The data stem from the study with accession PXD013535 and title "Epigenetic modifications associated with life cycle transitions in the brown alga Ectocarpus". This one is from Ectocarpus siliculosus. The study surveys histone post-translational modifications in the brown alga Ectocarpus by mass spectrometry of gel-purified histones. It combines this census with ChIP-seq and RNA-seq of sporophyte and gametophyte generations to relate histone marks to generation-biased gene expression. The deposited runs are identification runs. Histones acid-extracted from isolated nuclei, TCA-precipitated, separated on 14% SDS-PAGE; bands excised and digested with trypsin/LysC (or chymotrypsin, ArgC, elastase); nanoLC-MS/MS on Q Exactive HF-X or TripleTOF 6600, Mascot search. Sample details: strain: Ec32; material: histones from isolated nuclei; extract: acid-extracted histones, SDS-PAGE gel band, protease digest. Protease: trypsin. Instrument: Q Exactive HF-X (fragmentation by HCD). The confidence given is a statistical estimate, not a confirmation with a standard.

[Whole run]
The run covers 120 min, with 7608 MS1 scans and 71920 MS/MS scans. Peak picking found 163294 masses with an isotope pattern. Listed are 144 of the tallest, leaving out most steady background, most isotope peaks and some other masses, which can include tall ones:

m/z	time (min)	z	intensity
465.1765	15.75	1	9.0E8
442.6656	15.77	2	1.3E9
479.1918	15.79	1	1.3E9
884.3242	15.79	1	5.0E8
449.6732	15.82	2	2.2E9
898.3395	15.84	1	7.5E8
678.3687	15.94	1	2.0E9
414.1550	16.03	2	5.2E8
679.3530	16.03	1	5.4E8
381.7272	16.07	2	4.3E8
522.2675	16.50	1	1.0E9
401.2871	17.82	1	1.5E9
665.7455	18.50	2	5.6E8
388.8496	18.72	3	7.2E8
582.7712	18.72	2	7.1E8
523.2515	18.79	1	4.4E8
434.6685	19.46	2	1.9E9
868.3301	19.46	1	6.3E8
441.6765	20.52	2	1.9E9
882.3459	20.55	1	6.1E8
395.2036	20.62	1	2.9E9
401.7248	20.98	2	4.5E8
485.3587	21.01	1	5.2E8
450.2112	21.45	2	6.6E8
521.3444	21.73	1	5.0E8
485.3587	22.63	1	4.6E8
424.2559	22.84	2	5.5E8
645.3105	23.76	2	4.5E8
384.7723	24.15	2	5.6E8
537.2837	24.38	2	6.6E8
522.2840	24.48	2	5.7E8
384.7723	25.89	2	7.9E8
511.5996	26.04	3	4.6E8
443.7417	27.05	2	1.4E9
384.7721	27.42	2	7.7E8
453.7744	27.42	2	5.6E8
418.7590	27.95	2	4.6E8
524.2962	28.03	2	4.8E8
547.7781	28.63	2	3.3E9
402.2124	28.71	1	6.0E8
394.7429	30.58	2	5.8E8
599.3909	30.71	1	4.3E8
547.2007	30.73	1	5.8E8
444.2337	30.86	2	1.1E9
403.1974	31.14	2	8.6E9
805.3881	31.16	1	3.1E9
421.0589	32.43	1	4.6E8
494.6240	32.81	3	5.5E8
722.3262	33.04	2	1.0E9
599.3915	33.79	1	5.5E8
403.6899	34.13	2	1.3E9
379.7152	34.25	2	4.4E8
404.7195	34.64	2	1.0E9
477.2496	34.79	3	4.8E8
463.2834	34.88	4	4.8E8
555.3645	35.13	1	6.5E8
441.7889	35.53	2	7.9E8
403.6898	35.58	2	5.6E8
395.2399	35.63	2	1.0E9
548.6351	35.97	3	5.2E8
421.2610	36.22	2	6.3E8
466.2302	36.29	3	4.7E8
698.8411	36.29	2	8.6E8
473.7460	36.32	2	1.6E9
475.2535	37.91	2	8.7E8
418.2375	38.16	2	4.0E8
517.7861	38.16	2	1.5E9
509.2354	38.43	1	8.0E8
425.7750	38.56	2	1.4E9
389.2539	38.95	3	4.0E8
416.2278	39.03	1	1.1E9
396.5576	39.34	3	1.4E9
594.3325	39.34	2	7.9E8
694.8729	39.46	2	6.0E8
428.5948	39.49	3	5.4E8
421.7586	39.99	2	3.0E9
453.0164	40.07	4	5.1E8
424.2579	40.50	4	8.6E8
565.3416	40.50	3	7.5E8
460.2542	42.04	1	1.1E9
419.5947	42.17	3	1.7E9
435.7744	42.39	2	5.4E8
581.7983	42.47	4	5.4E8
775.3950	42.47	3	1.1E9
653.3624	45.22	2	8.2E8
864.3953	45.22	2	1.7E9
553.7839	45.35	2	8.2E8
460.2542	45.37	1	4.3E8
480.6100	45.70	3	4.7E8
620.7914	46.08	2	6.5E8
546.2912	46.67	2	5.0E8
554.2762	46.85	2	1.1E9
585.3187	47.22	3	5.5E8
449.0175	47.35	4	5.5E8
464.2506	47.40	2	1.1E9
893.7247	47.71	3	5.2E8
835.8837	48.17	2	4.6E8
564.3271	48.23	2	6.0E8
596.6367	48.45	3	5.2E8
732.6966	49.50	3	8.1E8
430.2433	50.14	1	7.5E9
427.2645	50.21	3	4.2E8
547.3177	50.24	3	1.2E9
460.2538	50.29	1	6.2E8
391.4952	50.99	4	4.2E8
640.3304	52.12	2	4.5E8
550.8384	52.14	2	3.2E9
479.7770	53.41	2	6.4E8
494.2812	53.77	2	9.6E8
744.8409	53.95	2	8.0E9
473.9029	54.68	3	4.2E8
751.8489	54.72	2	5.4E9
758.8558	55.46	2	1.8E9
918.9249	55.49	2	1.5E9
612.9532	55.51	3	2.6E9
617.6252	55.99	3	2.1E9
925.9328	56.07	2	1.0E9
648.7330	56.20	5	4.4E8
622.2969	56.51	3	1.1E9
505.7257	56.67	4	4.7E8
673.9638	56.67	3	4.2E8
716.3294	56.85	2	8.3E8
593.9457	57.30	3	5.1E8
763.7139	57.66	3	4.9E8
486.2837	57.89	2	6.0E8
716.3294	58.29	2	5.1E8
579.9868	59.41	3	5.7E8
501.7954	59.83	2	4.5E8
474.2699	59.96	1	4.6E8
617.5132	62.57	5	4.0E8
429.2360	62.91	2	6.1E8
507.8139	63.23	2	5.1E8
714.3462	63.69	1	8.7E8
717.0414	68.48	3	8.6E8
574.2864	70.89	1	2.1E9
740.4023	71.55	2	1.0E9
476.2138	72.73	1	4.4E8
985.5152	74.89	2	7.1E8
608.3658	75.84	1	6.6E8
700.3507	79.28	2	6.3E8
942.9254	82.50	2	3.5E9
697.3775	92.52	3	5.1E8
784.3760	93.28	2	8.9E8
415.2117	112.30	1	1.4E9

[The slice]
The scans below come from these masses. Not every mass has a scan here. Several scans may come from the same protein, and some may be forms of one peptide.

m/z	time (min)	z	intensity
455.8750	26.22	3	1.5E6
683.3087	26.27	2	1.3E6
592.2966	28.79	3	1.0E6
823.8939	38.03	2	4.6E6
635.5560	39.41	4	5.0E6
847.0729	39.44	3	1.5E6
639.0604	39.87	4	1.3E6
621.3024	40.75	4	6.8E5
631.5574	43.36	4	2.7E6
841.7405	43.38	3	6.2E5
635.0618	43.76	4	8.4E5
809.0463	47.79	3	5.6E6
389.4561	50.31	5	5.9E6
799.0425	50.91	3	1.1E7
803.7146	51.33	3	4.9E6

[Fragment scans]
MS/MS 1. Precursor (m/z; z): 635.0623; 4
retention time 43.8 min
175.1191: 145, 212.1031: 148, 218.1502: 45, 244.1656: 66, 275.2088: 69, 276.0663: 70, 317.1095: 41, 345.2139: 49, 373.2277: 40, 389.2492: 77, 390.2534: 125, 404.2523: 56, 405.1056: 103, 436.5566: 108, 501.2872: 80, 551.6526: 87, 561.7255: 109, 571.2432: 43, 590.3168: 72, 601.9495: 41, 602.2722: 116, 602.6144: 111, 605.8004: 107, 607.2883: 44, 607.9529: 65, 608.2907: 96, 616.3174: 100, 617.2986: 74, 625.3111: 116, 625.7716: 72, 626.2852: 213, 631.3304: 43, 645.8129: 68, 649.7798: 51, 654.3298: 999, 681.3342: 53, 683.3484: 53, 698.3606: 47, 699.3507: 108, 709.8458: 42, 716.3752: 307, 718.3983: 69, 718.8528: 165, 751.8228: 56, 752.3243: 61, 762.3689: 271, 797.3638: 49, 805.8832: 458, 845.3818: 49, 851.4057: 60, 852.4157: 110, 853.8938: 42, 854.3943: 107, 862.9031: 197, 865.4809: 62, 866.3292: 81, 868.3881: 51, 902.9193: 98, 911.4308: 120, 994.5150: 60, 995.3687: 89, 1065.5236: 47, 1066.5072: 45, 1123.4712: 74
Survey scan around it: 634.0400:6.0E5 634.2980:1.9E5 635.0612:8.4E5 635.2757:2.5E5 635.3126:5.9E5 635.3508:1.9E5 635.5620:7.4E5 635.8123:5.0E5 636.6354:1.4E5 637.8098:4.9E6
Sequence: KMLGATNPNSSEPGSLRGDYC[+57.0215]IR[+14.0157]
Estimated confidence: moderate, 65%
Other possibilities: KMLGATNPNSSEPGSLR[+14.0157]GDYC[+57.0215]IR (very low, 30%)
The site of the modification is ambiguous.
Peaks accounted for (best match):
212.10 → int NP
373.23 → b3
436.56 → y11+++
501.29 → b5
605.80 → y10++
607.29 → b12-NH3++
607.95 → y16+++
608.29 → y4-NH3
625.31 → y4
645.81 → y11-NH3++
654.33 → y11++
698.36 → b7-H2O
699.35 → b7-NH3
709.85 → y12-H2O++
716.38 → b7
718.85 → y12++
762.37 → y13++
797.36 → y6
805.88 → y14++
853.89 → y15-H2O++
854.39 → y15-NH3++
862.90 → y15++
902.92 → y16-NH3++
911.43 → y16++

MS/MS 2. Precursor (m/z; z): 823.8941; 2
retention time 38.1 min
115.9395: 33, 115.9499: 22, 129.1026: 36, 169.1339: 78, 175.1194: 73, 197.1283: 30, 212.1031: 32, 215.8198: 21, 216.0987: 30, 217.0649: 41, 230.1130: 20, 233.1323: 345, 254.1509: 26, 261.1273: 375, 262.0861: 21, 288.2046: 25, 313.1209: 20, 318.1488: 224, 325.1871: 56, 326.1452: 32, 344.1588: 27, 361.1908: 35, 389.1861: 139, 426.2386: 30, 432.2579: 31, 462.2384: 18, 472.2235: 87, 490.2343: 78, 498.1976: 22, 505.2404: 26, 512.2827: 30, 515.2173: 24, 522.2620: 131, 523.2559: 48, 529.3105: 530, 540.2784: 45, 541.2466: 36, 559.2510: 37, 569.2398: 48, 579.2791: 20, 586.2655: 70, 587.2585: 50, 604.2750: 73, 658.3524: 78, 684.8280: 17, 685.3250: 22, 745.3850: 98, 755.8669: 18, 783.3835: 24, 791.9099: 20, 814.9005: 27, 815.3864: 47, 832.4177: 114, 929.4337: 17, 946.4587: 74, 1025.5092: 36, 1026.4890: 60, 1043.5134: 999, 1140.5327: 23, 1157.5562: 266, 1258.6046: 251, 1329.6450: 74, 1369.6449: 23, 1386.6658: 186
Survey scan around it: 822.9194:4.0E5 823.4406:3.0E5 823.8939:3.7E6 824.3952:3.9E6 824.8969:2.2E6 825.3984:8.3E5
Sequence: M[+15.9949]LGATNPNSSEPGSLR
Estimated confidence: very high, 99%
Peaks accounted for:
175.12 → y1
197.13 → b2-CH4SO
212.10 → int NP
216.10 → int TN
230.11 → int GAT
233.13 → a2
254.15 → b3-CH4SO
261.13 → b2
288.20 → y2
318.15 → b3
325.19 → b4-CH4SO
326.15 → int NPN
344.16 → int GATN
361.19 → a4
389.19 → b4
426.24 → b5-CH4SO
432.26 → y4
462.24 → a5
472.22 → b5-H2O
490.23 → b5
512.28 → y5-NH3
522.26 → y10++
529.31 → y5
540.28 → b6-CH4SO
579.28 → y11++
586.27 → b6-H2O
604.28 → b6
658.35 → y6
684.83 → y14-H2O++
685.33 → y14-NH3++
745.39 → y7
832.42 → y8
929.43 → y9-NH3
946.46 → y9
1025.51 → y10-H2O
1026.49 → y10-NH3
1043.51 → y10
1140.53 → y11-NH3
1157.56 → y11
1258.60 → y12
1329.65 → y13
1369.64 → y14-NH3
1386.67 → y14

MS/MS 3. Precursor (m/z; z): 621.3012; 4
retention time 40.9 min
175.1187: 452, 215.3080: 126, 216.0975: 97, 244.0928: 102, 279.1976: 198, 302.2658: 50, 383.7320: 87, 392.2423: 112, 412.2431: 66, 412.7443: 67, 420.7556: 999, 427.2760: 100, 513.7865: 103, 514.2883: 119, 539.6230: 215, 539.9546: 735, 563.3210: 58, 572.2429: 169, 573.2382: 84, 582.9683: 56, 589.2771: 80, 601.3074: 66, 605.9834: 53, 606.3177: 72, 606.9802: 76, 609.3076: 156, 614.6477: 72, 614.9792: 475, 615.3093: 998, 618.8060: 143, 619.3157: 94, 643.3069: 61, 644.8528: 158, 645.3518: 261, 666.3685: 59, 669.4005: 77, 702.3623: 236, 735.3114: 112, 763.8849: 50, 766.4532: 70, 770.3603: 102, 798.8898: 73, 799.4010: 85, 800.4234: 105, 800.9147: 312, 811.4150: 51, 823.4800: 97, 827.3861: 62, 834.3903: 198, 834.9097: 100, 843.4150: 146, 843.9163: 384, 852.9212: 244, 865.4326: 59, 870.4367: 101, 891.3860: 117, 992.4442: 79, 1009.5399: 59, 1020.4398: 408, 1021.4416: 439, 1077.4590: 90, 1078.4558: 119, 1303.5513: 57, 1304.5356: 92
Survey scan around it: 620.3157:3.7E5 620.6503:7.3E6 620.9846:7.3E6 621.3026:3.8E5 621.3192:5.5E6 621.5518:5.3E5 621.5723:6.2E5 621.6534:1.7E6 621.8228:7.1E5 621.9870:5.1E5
Sequence: KM[+15.9949]LGATNPNSSEPGSLRGDYCIR
Estimated confidence: very low, 35%
Peaks accounted for:
175.12 → y1
589.28 → y22++++
601.31 → b6-NH3
618.81 → y11++
770.36 → y14++
811.42 → b8-H2O
827.39 → y15++
870.44 → b17-NH3++

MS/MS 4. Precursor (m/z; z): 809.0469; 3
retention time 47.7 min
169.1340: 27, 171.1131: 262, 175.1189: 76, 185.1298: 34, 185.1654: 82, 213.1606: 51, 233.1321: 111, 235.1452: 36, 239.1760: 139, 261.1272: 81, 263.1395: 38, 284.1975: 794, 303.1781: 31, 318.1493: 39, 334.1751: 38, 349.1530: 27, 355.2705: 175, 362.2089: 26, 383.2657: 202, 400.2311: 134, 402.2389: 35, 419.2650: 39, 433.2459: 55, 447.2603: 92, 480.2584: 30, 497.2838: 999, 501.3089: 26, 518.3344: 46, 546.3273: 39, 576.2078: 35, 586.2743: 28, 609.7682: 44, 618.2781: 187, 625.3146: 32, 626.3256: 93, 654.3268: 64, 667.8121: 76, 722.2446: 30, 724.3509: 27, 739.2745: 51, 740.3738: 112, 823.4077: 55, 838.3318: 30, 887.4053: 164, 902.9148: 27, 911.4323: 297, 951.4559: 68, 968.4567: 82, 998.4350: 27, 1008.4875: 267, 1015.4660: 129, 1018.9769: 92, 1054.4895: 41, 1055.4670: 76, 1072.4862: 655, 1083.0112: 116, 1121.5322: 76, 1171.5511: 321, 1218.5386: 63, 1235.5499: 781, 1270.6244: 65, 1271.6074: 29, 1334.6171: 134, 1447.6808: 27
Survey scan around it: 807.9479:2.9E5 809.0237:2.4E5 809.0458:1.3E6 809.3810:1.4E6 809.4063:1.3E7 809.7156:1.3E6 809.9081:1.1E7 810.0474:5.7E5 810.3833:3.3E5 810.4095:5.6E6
Against scan 2, the neutral mass is about 778.35 Da heavier. Recurring here: that scan's b2, b3 and y1. Shifted by that mass, divided by the ion's charge: that scan's y10++ to 911.43 (y16++ here), y11++ to 968.46 (y17++ here).
Sequence: M[+15.9949]LGATNPNSSEPGSLR[+14.0157]GDYC[+57.0215]IR
Estimated confidence: moderate, 80%
Other possibilities: M[+15.9949]LGATNPNSSEPGSLRGDYC[+57.0215]IR[+14.0157] (very low, 10%)
The site of the modification is ambiguous.
Peaks accounted for (best match):
175.12 → y1
233.13 → a2
261.13 → b2
318.15 → b3
586.27 → b6-H2O
654.33 → y11++
902.91 → y16-NH3++
911.43 → y16++
968.46 → y17++
1018.98 → y18++
1054.49 → y19++
1083.01 → y20++
Looks chimeric with: VALVYGQM[+15.9949]NEPPGAR, charge 2, m/z 809.41; its peaks: b2 171.11, b3 284.20, y3 303.18, b4 383.27, y4 400.23, y5 497.28, b5 546.33, y6 626.33, y7 740.37, y8 887.41, y9 1015.47, y10 1072.49, b10 1121.53, y11 1235.55, y12 1334.62

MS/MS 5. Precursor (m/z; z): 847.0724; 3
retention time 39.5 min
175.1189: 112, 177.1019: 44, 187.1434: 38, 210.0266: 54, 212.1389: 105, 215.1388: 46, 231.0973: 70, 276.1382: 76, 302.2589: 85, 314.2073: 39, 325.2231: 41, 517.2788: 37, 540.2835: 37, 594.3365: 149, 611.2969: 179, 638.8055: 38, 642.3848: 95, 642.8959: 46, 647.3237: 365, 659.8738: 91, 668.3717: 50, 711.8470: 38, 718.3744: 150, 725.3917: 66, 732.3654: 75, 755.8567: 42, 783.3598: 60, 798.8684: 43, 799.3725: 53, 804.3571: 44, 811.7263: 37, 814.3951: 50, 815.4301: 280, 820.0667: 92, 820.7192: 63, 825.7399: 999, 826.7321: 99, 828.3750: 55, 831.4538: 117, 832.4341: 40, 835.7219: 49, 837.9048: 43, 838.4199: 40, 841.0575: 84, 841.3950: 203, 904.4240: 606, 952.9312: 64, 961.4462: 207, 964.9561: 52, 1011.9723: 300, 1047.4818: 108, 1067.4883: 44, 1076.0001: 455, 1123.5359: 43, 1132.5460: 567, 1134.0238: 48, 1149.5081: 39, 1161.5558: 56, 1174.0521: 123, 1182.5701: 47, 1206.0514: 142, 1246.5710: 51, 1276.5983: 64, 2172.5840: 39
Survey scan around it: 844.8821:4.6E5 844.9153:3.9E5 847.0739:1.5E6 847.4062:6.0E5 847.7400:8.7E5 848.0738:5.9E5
Sequence: KM[+15.9949]LGATNPNSSEPGSLRGDYC[+57.0215]IR
Estimated confidence: very high, 99%
Peaks accounted for:
175.12 → y1
212.14 → b2-CH4SO
276.14 → b2
325.22 → b3-CH4SO
517.28 → b5
611.30 → y4
638.81 → y11-NH3++
647.32 → y11++
668.37 → b7-CH4SO
711.85 → y12++
732.37 → b7
783.36 → y6
798.87 → y14++
799.37 → y14++ isotope
825.74 → parent-CH4SO+++
841.06 → parent-H2O+++
841.40 → parent-NH3+++
904.42 → y16++
952.93 → y17-NH3++
961.45 → y17++
964.96 → b19++
1011.97 → y18++
1047.48 → y19++
1067.49 → y20-NH3++
1076.00 → y20++
1123.54 → y21-H2O++
1132.55 → y21++
1174.05 → b22-H2O++
1182.57 → b12-CH4SO
1206.05 → y22++
1246.57 → b12
1276.60 → y11-NH3

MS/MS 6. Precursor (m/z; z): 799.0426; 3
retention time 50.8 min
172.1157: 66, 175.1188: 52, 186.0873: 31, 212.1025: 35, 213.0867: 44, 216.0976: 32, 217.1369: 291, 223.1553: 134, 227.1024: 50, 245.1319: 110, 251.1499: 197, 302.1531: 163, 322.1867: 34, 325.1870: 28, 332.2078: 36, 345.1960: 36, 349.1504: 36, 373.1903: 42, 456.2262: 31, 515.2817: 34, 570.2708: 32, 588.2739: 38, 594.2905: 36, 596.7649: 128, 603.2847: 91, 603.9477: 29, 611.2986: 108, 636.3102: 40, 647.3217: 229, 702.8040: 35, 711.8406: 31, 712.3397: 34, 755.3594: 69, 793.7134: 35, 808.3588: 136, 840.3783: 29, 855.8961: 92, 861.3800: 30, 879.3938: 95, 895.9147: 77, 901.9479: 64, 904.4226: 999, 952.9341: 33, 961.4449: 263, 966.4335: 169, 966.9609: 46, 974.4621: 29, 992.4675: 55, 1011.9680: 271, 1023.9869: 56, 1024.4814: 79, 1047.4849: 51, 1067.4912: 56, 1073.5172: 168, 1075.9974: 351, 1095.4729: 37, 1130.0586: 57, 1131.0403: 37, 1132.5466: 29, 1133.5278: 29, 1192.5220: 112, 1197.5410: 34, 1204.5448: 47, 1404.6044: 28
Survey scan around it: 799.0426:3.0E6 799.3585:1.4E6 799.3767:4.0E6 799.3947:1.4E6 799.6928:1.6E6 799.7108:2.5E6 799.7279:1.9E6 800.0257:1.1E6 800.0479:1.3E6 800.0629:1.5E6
Relative to scan 5, this peptide measures about 144.09 Da lighter. Recurring here: scan 5's y11++, y12++, y16++, y17++, y18++, y19++, y20++ and y21++. Shifted by that mass: that scan's b5 to 373.19 (b4 here).
Sequence: MLGATNPNSSEPGSLRGDYC[+57.0215]IR
Estimated confidence: very high, 99%
Peaks accounted for:
175.12 → y1
212.10 → int NP
216.10 → int TN
217.14 → a2
227.10 → int EP
245.13 → b2
302.15 → b3
345.20 → a4
373.19 → b4
456.23 → b5-H2O
570.27 → b6-H2O
611.30 → y4
647.32 → y11++
711.84 → y12++
712.34 → y12++ isotope
755.36 → y13++
855.90 → y15++
895.91 → y16-NH3++
904.42 → y16++
952.93 → y17-NH3++
961.44 → y17++
1011.97 → y18++
1047.48 → y19++
1067.49 → y20-NH3++
1076.00 → y20++
1132.55 → y21++

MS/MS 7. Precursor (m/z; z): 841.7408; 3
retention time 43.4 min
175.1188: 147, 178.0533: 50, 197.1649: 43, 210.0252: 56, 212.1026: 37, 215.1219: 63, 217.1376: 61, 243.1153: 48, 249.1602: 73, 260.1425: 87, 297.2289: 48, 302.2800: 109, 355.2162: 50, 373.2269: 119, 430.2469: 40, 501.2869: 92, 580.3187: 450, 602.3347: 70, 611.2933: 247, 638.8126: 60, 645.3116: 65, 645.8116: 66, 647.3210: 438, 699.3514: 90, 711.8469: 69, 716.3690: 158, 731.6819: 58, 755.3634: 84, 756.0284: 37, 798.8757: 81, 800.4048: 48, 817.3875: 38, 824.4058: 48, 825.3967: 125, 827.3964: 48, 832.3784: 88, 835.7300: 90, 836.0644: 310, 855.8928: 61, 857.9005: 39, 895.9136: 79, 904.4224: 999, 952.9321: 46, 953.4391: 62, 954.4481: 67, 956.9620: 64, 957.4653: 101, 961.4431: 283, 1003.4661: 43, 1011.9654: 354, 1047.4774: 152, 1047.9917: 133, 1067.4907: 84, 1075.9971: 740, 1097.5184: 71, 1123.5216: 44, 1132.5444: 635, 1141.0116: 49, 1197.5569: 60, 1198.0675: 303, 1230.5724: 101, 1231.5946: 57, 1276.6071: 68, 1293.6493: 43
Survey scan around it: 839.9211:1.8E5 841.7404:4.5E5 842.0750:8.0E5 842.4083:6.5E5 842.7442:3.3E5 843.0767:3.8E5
Against scan 5, the neutral mass is about 15.99 Da lighter. Shared peaks include that scan's y12++, y14++, y16++, y17++, y18++, y19++, y20++ and y21++. Shifted by that mass, divided by the ion's charge: scan 5's b2 to 260.14, b5 to 501.29, b7 to 716.37, b12 to 1230.57, b19++ to 956.96.
Sequence: KMLGATNPNSSEPGSLRGDYC[+57.0215]IR
Estimated confidence: very high, 99%
Peaks accounted for:
175.12 → y1
212.10 → int NP
243.12 → b2-NH3
260.14 → b2
355.22 → b3-H2O
373.23 → b3
430.25 → b4
501.29 → b5
602.33 → b6
611.29 → y4
638.81 → y11-NH3++
647.32 → y11++
699.35 → b7-NH3
711.85 → y12++
716.37 → b7
755.36 → y13++
798.88 → y14++
835.73 → parent-H2O+++
836.06 → parent-NH3+++
855.89 → y15++
895.91 → y16-NH3++
904.42 → y16++
952.93 → y17-NH3++
953.44 → y17-NH3++ isotope
956.96 → b19++
957.47 → b19++ isotope
961.44 → y17++
1003.47 → y18-NH3++
1011.97 → y18++
1047.48 → y19++
1067.49 → y20-NH3++
1076.00 → y20++
1123.52 → y21-H2O++
1132.54 → y21++
1198.07 → y22++
1230.57 → b12
1276.61 → y11-NH3
1293.65 → y11

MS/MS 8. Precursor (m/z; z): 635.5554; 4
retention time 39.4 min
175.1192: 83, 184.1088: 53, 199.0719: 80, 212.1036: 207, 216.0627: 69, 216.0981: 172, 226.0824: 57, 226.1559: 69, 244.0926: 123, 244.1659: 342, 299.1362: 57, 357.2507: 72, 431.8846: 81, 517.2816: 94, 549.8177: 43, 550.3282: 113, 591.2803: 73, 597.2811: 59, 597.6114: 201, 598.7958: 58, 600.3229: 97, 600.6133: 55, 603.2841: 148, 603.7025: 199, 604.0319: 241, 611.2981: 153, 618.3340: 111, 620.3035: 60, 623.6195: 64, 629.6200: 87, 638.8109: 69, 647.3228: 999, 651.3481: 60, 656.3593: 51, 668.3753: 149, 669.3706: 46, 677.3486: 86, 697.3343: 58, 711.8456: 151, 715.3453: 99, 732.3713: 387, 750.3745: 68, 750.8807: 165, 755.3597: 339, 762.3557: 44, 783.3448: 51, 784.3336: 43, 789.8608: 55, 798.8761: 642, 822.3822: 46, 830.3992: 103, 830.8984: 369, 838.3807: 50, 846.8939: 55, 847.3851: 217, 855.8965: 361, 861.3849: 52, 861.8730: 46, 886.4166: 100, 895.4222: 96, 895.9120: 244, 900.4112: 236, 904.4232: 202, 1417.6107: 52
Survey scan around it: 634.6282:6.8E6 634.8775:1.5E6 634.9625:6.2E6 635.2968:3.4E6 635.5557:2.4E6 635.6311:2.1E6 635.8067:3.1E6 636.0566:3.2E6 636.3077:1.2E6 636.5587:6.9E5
Same neutral mass as scan 5, in a different charge state and at about the same time. The peaks in common include scan 5's b7, y1, y4, y6, y11++, y12++, y14++ and y16++.
Sequence: KM[+15.9949]LGATNPNSSEPGSLRGDYC[+57.0215]IR
Estimated confidence: very high, 99%
Peaks accounted for:
175.12 → y1
184.11 → int NP-CO
212.10 → int NP
216.10 → int TN
299.14 → int PNS
431.88 → y11+++
517.28 → b5
598.80 → y10++
600.32 → b6-H2O
603.28 → y16+++
611.30 → y4
618.33 → b6
638.81 → y11-NH3++
647.32 → y11++
668.38 → b7-CH4SO
711.85 → y12++
715.35 → b7-NH3
732.37 → b7
755.36 → y13++
783.34 → y6
798.88 → y14++
846.89 → y15-H2O++
847.39 → y15-NH3++
855.90 → y15++
895.42 → y16-H2O++
895.91 → y16-NH3++
904.42 → y16++

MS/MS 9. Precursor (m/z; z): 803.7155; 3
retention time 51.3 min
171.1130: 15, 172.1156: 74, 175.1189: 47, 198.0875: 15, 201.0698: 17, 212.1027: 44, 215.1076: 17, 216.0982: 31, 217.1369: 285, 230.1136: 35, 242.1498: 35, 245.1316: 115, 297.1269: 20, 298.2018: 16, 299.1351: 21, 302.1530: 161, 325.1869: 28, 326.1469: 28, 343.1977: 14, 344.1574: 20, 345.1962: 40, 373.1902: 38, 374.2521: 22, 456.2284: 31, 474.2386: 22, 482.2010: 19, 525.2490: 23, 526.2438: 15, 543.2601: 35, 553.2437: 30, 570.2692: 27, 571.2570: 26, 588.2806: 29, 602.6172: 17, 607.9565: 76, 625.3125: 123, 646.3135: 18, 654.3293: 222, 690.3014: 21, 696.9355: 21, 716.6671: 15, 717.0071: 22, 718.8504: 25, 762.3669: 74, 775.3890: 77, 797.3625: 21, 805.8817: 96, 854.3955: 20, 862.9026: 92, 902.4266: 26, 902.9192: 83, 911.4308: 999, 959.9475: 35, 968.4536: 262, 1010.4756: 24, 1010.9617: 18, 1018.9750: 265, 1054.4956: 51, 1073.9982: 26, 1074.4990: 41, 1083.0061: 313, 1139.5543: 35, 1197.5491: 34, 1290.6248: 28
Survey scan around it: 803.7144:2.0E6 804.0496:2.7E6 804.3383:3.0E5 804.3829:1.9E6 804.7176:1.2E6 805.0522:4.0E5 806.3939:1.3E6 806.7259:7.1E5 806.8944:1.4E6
Against scan 6, this peptide measures about 14.02 Da heavier. Recurring here: that scan's b2, b3 and b4. Moved by the same mass, divided by the ion's charge: that scan's y4 to 625.31, y11++ to 654.33, y12++ to 718.85, y13++ to 762.37, y15++ to 862.90.
Sequence: MLGATNPNSSEPGSLRGDYC[+57.0215]IR[+14.0157]
Estimated confidence: moderate, 80%
Other possibilities: MLGATNPNSSEPGSLR[+14.0157]GDYC[+57.0215]IR (very low, 20%)
The site of the modification is ambiguous.
Peaks accounted for (best match):
171.11 → int LG
198.09 → int TN-H2O
212.10 → int NP
216.10 → int TN
217.14 → a2
230.11 → int GAT
242.15 → int LGA
245.13 → b2
299.14 → int PNS
302.15 → b3
326.15 → int NPN
343.20 → int LGAT
344.16 → int GATN
345.20 → a4
373.19 → b4
456.23 → b5-H2O
474.24 → b5
570.27 → b6-H2O
571.26 → b6-NH3
588.28 → b6
625.31 → y4
654.33 → y11++
718.85 → y12++
762.37 → y13++
797.36 → y6
805.88 → y14++
854.40 → y15-NH3++
862.90 → y15++
902.43 → y16-H2O++
902.92 → y16-NH3++
911.43 → y16++
959.95 → y17-NH3++
968.45 → y17++
1018.98 → y18++
1054.50 → y19++
1074.00 → y20-H2O++
1074.50 → y20-NH3++
1083.01 → y20++
1139.55 → y21++
1290.62 → y11-NH3

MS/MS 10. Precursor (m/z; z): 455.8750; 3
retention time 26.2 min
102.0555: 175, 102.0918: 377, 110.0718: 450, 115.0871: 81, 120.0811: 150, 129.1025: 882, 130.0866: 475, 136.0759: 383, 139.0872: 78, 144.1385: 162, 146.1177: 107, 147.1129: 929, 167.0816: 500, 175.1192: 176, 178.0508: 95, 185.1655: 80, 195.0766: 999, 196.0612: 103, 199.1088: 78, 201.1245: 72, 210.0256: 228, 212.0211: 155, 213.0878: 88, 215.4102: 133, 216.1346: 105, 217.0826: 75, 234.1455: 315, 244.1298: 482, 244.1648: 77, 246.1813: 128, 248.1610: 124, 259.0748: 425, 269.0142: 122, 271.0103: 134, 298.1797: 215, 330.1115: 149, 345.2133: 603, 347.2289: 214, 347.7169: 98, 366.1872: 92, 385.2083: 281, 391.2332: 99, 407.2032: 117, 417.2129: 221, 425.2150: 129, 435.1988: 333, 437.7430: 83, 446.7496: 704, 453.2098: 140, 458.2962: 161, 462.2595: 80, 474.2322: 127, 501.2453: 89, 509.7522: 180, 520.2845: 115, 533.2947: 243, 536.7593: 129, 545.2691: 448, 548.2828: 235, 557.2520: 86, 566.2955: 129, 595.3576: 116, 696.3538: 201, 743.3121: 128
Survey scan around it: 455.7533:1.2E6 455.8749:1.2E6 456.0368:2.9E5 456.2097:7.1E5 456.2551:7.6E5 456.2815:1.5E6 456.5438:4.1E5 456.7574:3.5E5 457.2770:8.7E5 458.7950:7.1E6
Sequence: EM[+15.9949]AANHYADLSK
Estimated confidence: very high, 99%
Peaks accounted for:
102.06 → a1
110.07 → immonium H
129.10 → y1-H2O
130.09 → y1-NH3
136.08 → immonium Y
147.11 → y1
213.09 → b2-CH4SO
216.13 → y2-H2O
234.15 → y2
259.07 → b2-H2O
330.11 → b3-H2O
347.23 → y3
417.21 → y7++
462.26 → y4
474.23 → y8++
501.25 → y9-NH3++
509.75 → y9++
533.29 → y5
536.76 → y10-NH3++
545.27 → y10++
696.35 → y6
Looks chimeric with: ESVHIPTK, charge 2, m/z 455.75; its peaks: b2 217.08, y2 248.16, y3 345.21, b4 453.21, y4 458.30, b5 566.30, y5 595.36

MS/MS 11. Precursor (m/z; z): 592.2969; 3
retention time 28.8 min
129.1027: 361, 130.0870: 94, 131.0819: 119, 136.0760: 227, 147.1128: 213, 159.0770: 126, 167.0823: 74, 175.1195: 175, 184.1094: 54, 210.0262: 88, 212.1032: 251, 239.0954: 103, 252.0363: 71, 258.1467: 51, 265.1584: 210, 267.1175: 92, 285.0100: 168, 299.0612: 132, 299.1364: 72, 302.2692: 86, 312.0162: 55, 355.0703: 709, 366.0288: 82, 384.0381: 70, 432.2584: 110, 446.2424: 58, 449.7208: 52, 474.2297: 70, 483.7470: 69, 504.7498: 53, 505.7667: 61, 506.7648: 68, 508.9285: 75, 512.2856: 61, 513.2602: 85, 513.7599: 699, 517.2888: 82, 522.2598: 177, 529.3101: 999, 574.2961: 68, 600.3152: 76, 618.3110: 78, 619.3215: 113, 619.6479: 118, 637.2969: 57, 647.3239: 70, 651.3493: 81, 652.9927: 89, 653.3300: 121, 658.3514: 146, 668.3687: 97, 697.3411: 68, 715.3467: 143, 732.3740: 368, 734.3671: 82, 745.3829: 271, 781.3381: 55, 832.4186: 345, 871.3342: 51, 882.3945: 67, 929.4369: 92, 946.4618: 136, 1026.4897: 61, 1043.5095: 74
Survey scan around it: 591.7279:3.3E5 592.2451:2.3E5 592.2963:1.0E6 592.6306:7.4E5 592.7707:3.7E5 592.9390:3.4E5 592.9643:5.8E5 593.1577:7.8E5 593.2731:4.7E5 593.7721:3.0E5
Against scan 2, the neutral mass is about 128.10 Da heavier. Recurring here: scan 2's y4, y5, y6, y7, y8, y9, y10 and y10++. Shifted by that mass: that scan's b3 to 446.24 (b4 here), b4 to 517.29 (b5 here), b6 to 732.37 (b7 here).
Sequence: KM[+15.9949]LGATNPNSSEPGSLR
Estimated confidence: very high, 99%
Peaks accounted for:
175.12 → y1
258.15 → int GSL
265.16 → y5++
299.14 → int PNS
432.26 → y4
446.24 → b4
512.29 → y5-NH3
513.26 → y10-H2O++
517.29 → b5
522.26 → y10++
529.31 → y5
600.32 → b6-H2O
658.35 → y6
668.37 → b7-CH4SO
715.35 → b7-NH3
732.37 → b7
745.38 → y7
832.42 → y8
929.44 → y9-NH3
946.46 → y9
1026.49 → y10-NH3
1043.51 → y10

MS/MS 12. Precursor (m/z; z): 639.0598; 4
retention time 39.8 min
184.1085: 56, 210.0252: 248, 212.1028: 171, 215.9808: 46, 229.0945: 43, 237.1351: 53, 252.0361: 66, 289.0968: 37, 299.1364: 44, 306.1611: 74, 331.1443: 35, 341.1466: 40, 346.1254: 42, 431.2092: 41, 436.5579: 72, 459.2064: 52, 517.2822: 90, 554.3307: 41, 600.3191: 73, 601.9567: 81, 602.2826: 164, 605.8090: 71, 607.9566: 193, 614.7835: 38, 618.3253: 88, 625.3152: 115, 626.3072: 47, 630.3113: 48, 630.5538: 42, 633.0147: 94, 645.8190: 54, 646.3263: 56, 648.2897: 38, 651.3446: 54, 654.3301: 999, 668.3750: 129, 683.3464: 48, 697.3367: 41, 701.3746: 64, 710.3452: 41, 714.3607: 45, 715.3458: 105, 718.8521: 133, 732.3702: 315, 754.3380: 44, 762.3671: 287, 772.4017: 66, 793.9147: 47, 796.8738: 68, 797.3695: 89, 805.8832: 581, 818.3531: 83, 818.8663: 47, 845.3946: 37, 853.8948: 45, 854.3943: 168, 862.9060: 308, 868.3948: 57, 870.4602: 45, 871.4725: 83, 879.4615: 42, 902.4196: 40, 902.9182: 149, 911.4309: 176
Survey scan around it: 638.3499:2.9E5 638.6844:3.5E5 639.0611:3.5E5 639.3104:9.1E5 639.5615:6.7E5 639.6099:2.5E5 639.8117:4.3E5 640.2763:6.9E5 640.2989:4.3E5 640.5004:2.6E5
Relative to scan 5, the neutral mass is about 14.01 Da heavier. Shared peaks include scan 5's b5 and b7. Moved by the same mass, divided by the ion's charge: scan 5's y4 to 625.32, y6 to 797.37, y11++ to 654.33, y12++ to 718.85, y14++ to 805.88.
Sequence: KM[+15.9949]LGATNPNSSEPGSLRGDYC[+57.0215]IR[+14.0157]
Estimated confidence: moderate, 75%
Other possibilities: KM[+15.9949]LGATNPNSSEPGSLR[+14.0157]GDYC[+57.0215]IR (very low, 25%)
The site of the modification is ambiguous.
Peaks accounted for (best match):
184.11 → int NP-CO
212.10 → int NP
299.14 → int PNS
436.56 → y11+++
517.28 → b5
554.33 → b6-CH4SO
600.32 → b6-H2O
605.81 → y10++
607.96 → y16+++
614.78 → b12-H2O++
618.33 → b6
625.32 → y4
645.82 → y11-NH3++
646.33 → y11-NH3++ isotope
654.33 → y11++
668.38 → b7-CH4SO
710.35 → y12-NH3++
714.36 → b7-H2O
715.35 → b7-NH3
718.85 → y12++
732.37 → b7
762.37 → y13++
796.87 → y14-H2O++
797.37 → y6
805.88 → y14++
853.89 → y15-H2O++
854.39 → y15-NH3++
862.91 → y15++
902.42 → y16-H2O++
902.92 → y16-NH3++
911.43 → y16++

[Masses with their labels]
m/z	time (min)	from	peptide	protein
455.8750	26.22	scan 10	EM[+15.9949]AANHYADLSK	nucleoside-diphosphate kinase (D7FGR6)
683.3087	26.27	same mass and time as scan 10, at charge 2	EM[+15.9949]AANHYADLSK	nucleoside-diphosphate kinase (D7FGR6)
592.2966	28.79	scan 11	KM[+15.9949]LGATNPNSSEPGSLR	nucleoside-diphosphate kinase (D7FGR6)
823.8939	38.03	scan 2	M[+15.9949]LGATNPNSSEPGSLR	nucleoside-diphosphate kinase (D7FGR6)
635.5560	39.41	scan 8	KM[+15.9949]LGATNPNSSEPGSLRGDYC[+57.0215]IR	nucleoside-diphosphate kinase (D7FGR6)
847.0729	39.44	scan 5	KM[+15.9949]LGATNPNSSEPGSLRGDYC[+57.0215]IR	nucleoside-diphosphate kinase (D7FGR6)
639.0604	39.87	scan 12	KM[+15.9949]LGATNPNSSEPGSLRGDYC[+57.0215]IR[+14.0157] (site uncertain)	nucleoside-diphosphate kinase (D7FGR6)
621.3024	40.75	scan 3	KM[+15.9949]LGATNPNSSEPGSLRGDYCIR (only a guess)	nucleoside-diphosphate kinase (D7FGR6), if the peptide is right
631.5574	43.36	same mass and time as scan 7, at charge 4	KMLGATNPNSSEPGSLRGDYC[+57.0215]IR	nucleoside-diphosphate kinase (D7FGR6)
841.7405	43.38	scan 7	KMLGATNPNSSEPGSLRGDYC[+57.0215]IR	nucleoside-diphosphate kinase (D7FGR6)
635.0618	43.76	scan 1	KMLGATNPNSSEPGSLRGDYC[+57.0215]IR[+14.0157] (site uncertain)	nucleoside-diphosphate kinase (D7FGR6)
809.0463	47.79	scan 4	M[+15.9949]LGATNPNSSEPGSLR[+14.0157]GDYC[+57.0215]IR (site uncertain)	nucleoside-diphosphate kinase (D7FGR6)
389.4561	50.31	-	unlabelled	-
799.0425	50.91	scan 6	MLGATNPNSSEPGSLRGDYC[+57.0215]IR	nucleoside-diphosphate kinase (D7FGR6)
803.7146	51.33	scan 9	MLGATNPNSSEPGSLRGDYC[+57.0215]IR[+14.0157] (site uncertain)	nucleoside-diphosphate kinase (D7FGR6)

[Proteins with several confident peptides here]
- Scans 1, 2, 4, 5, 6, 7, 8, 9, 10, 11 and 12: 5 peptides of nucleoside-diphosphate kinase (Esi_0101_0041, D7FGR6). These scans cover residues 129-140 and 172-194 of its 237 residues. Scan 3 may belong here too.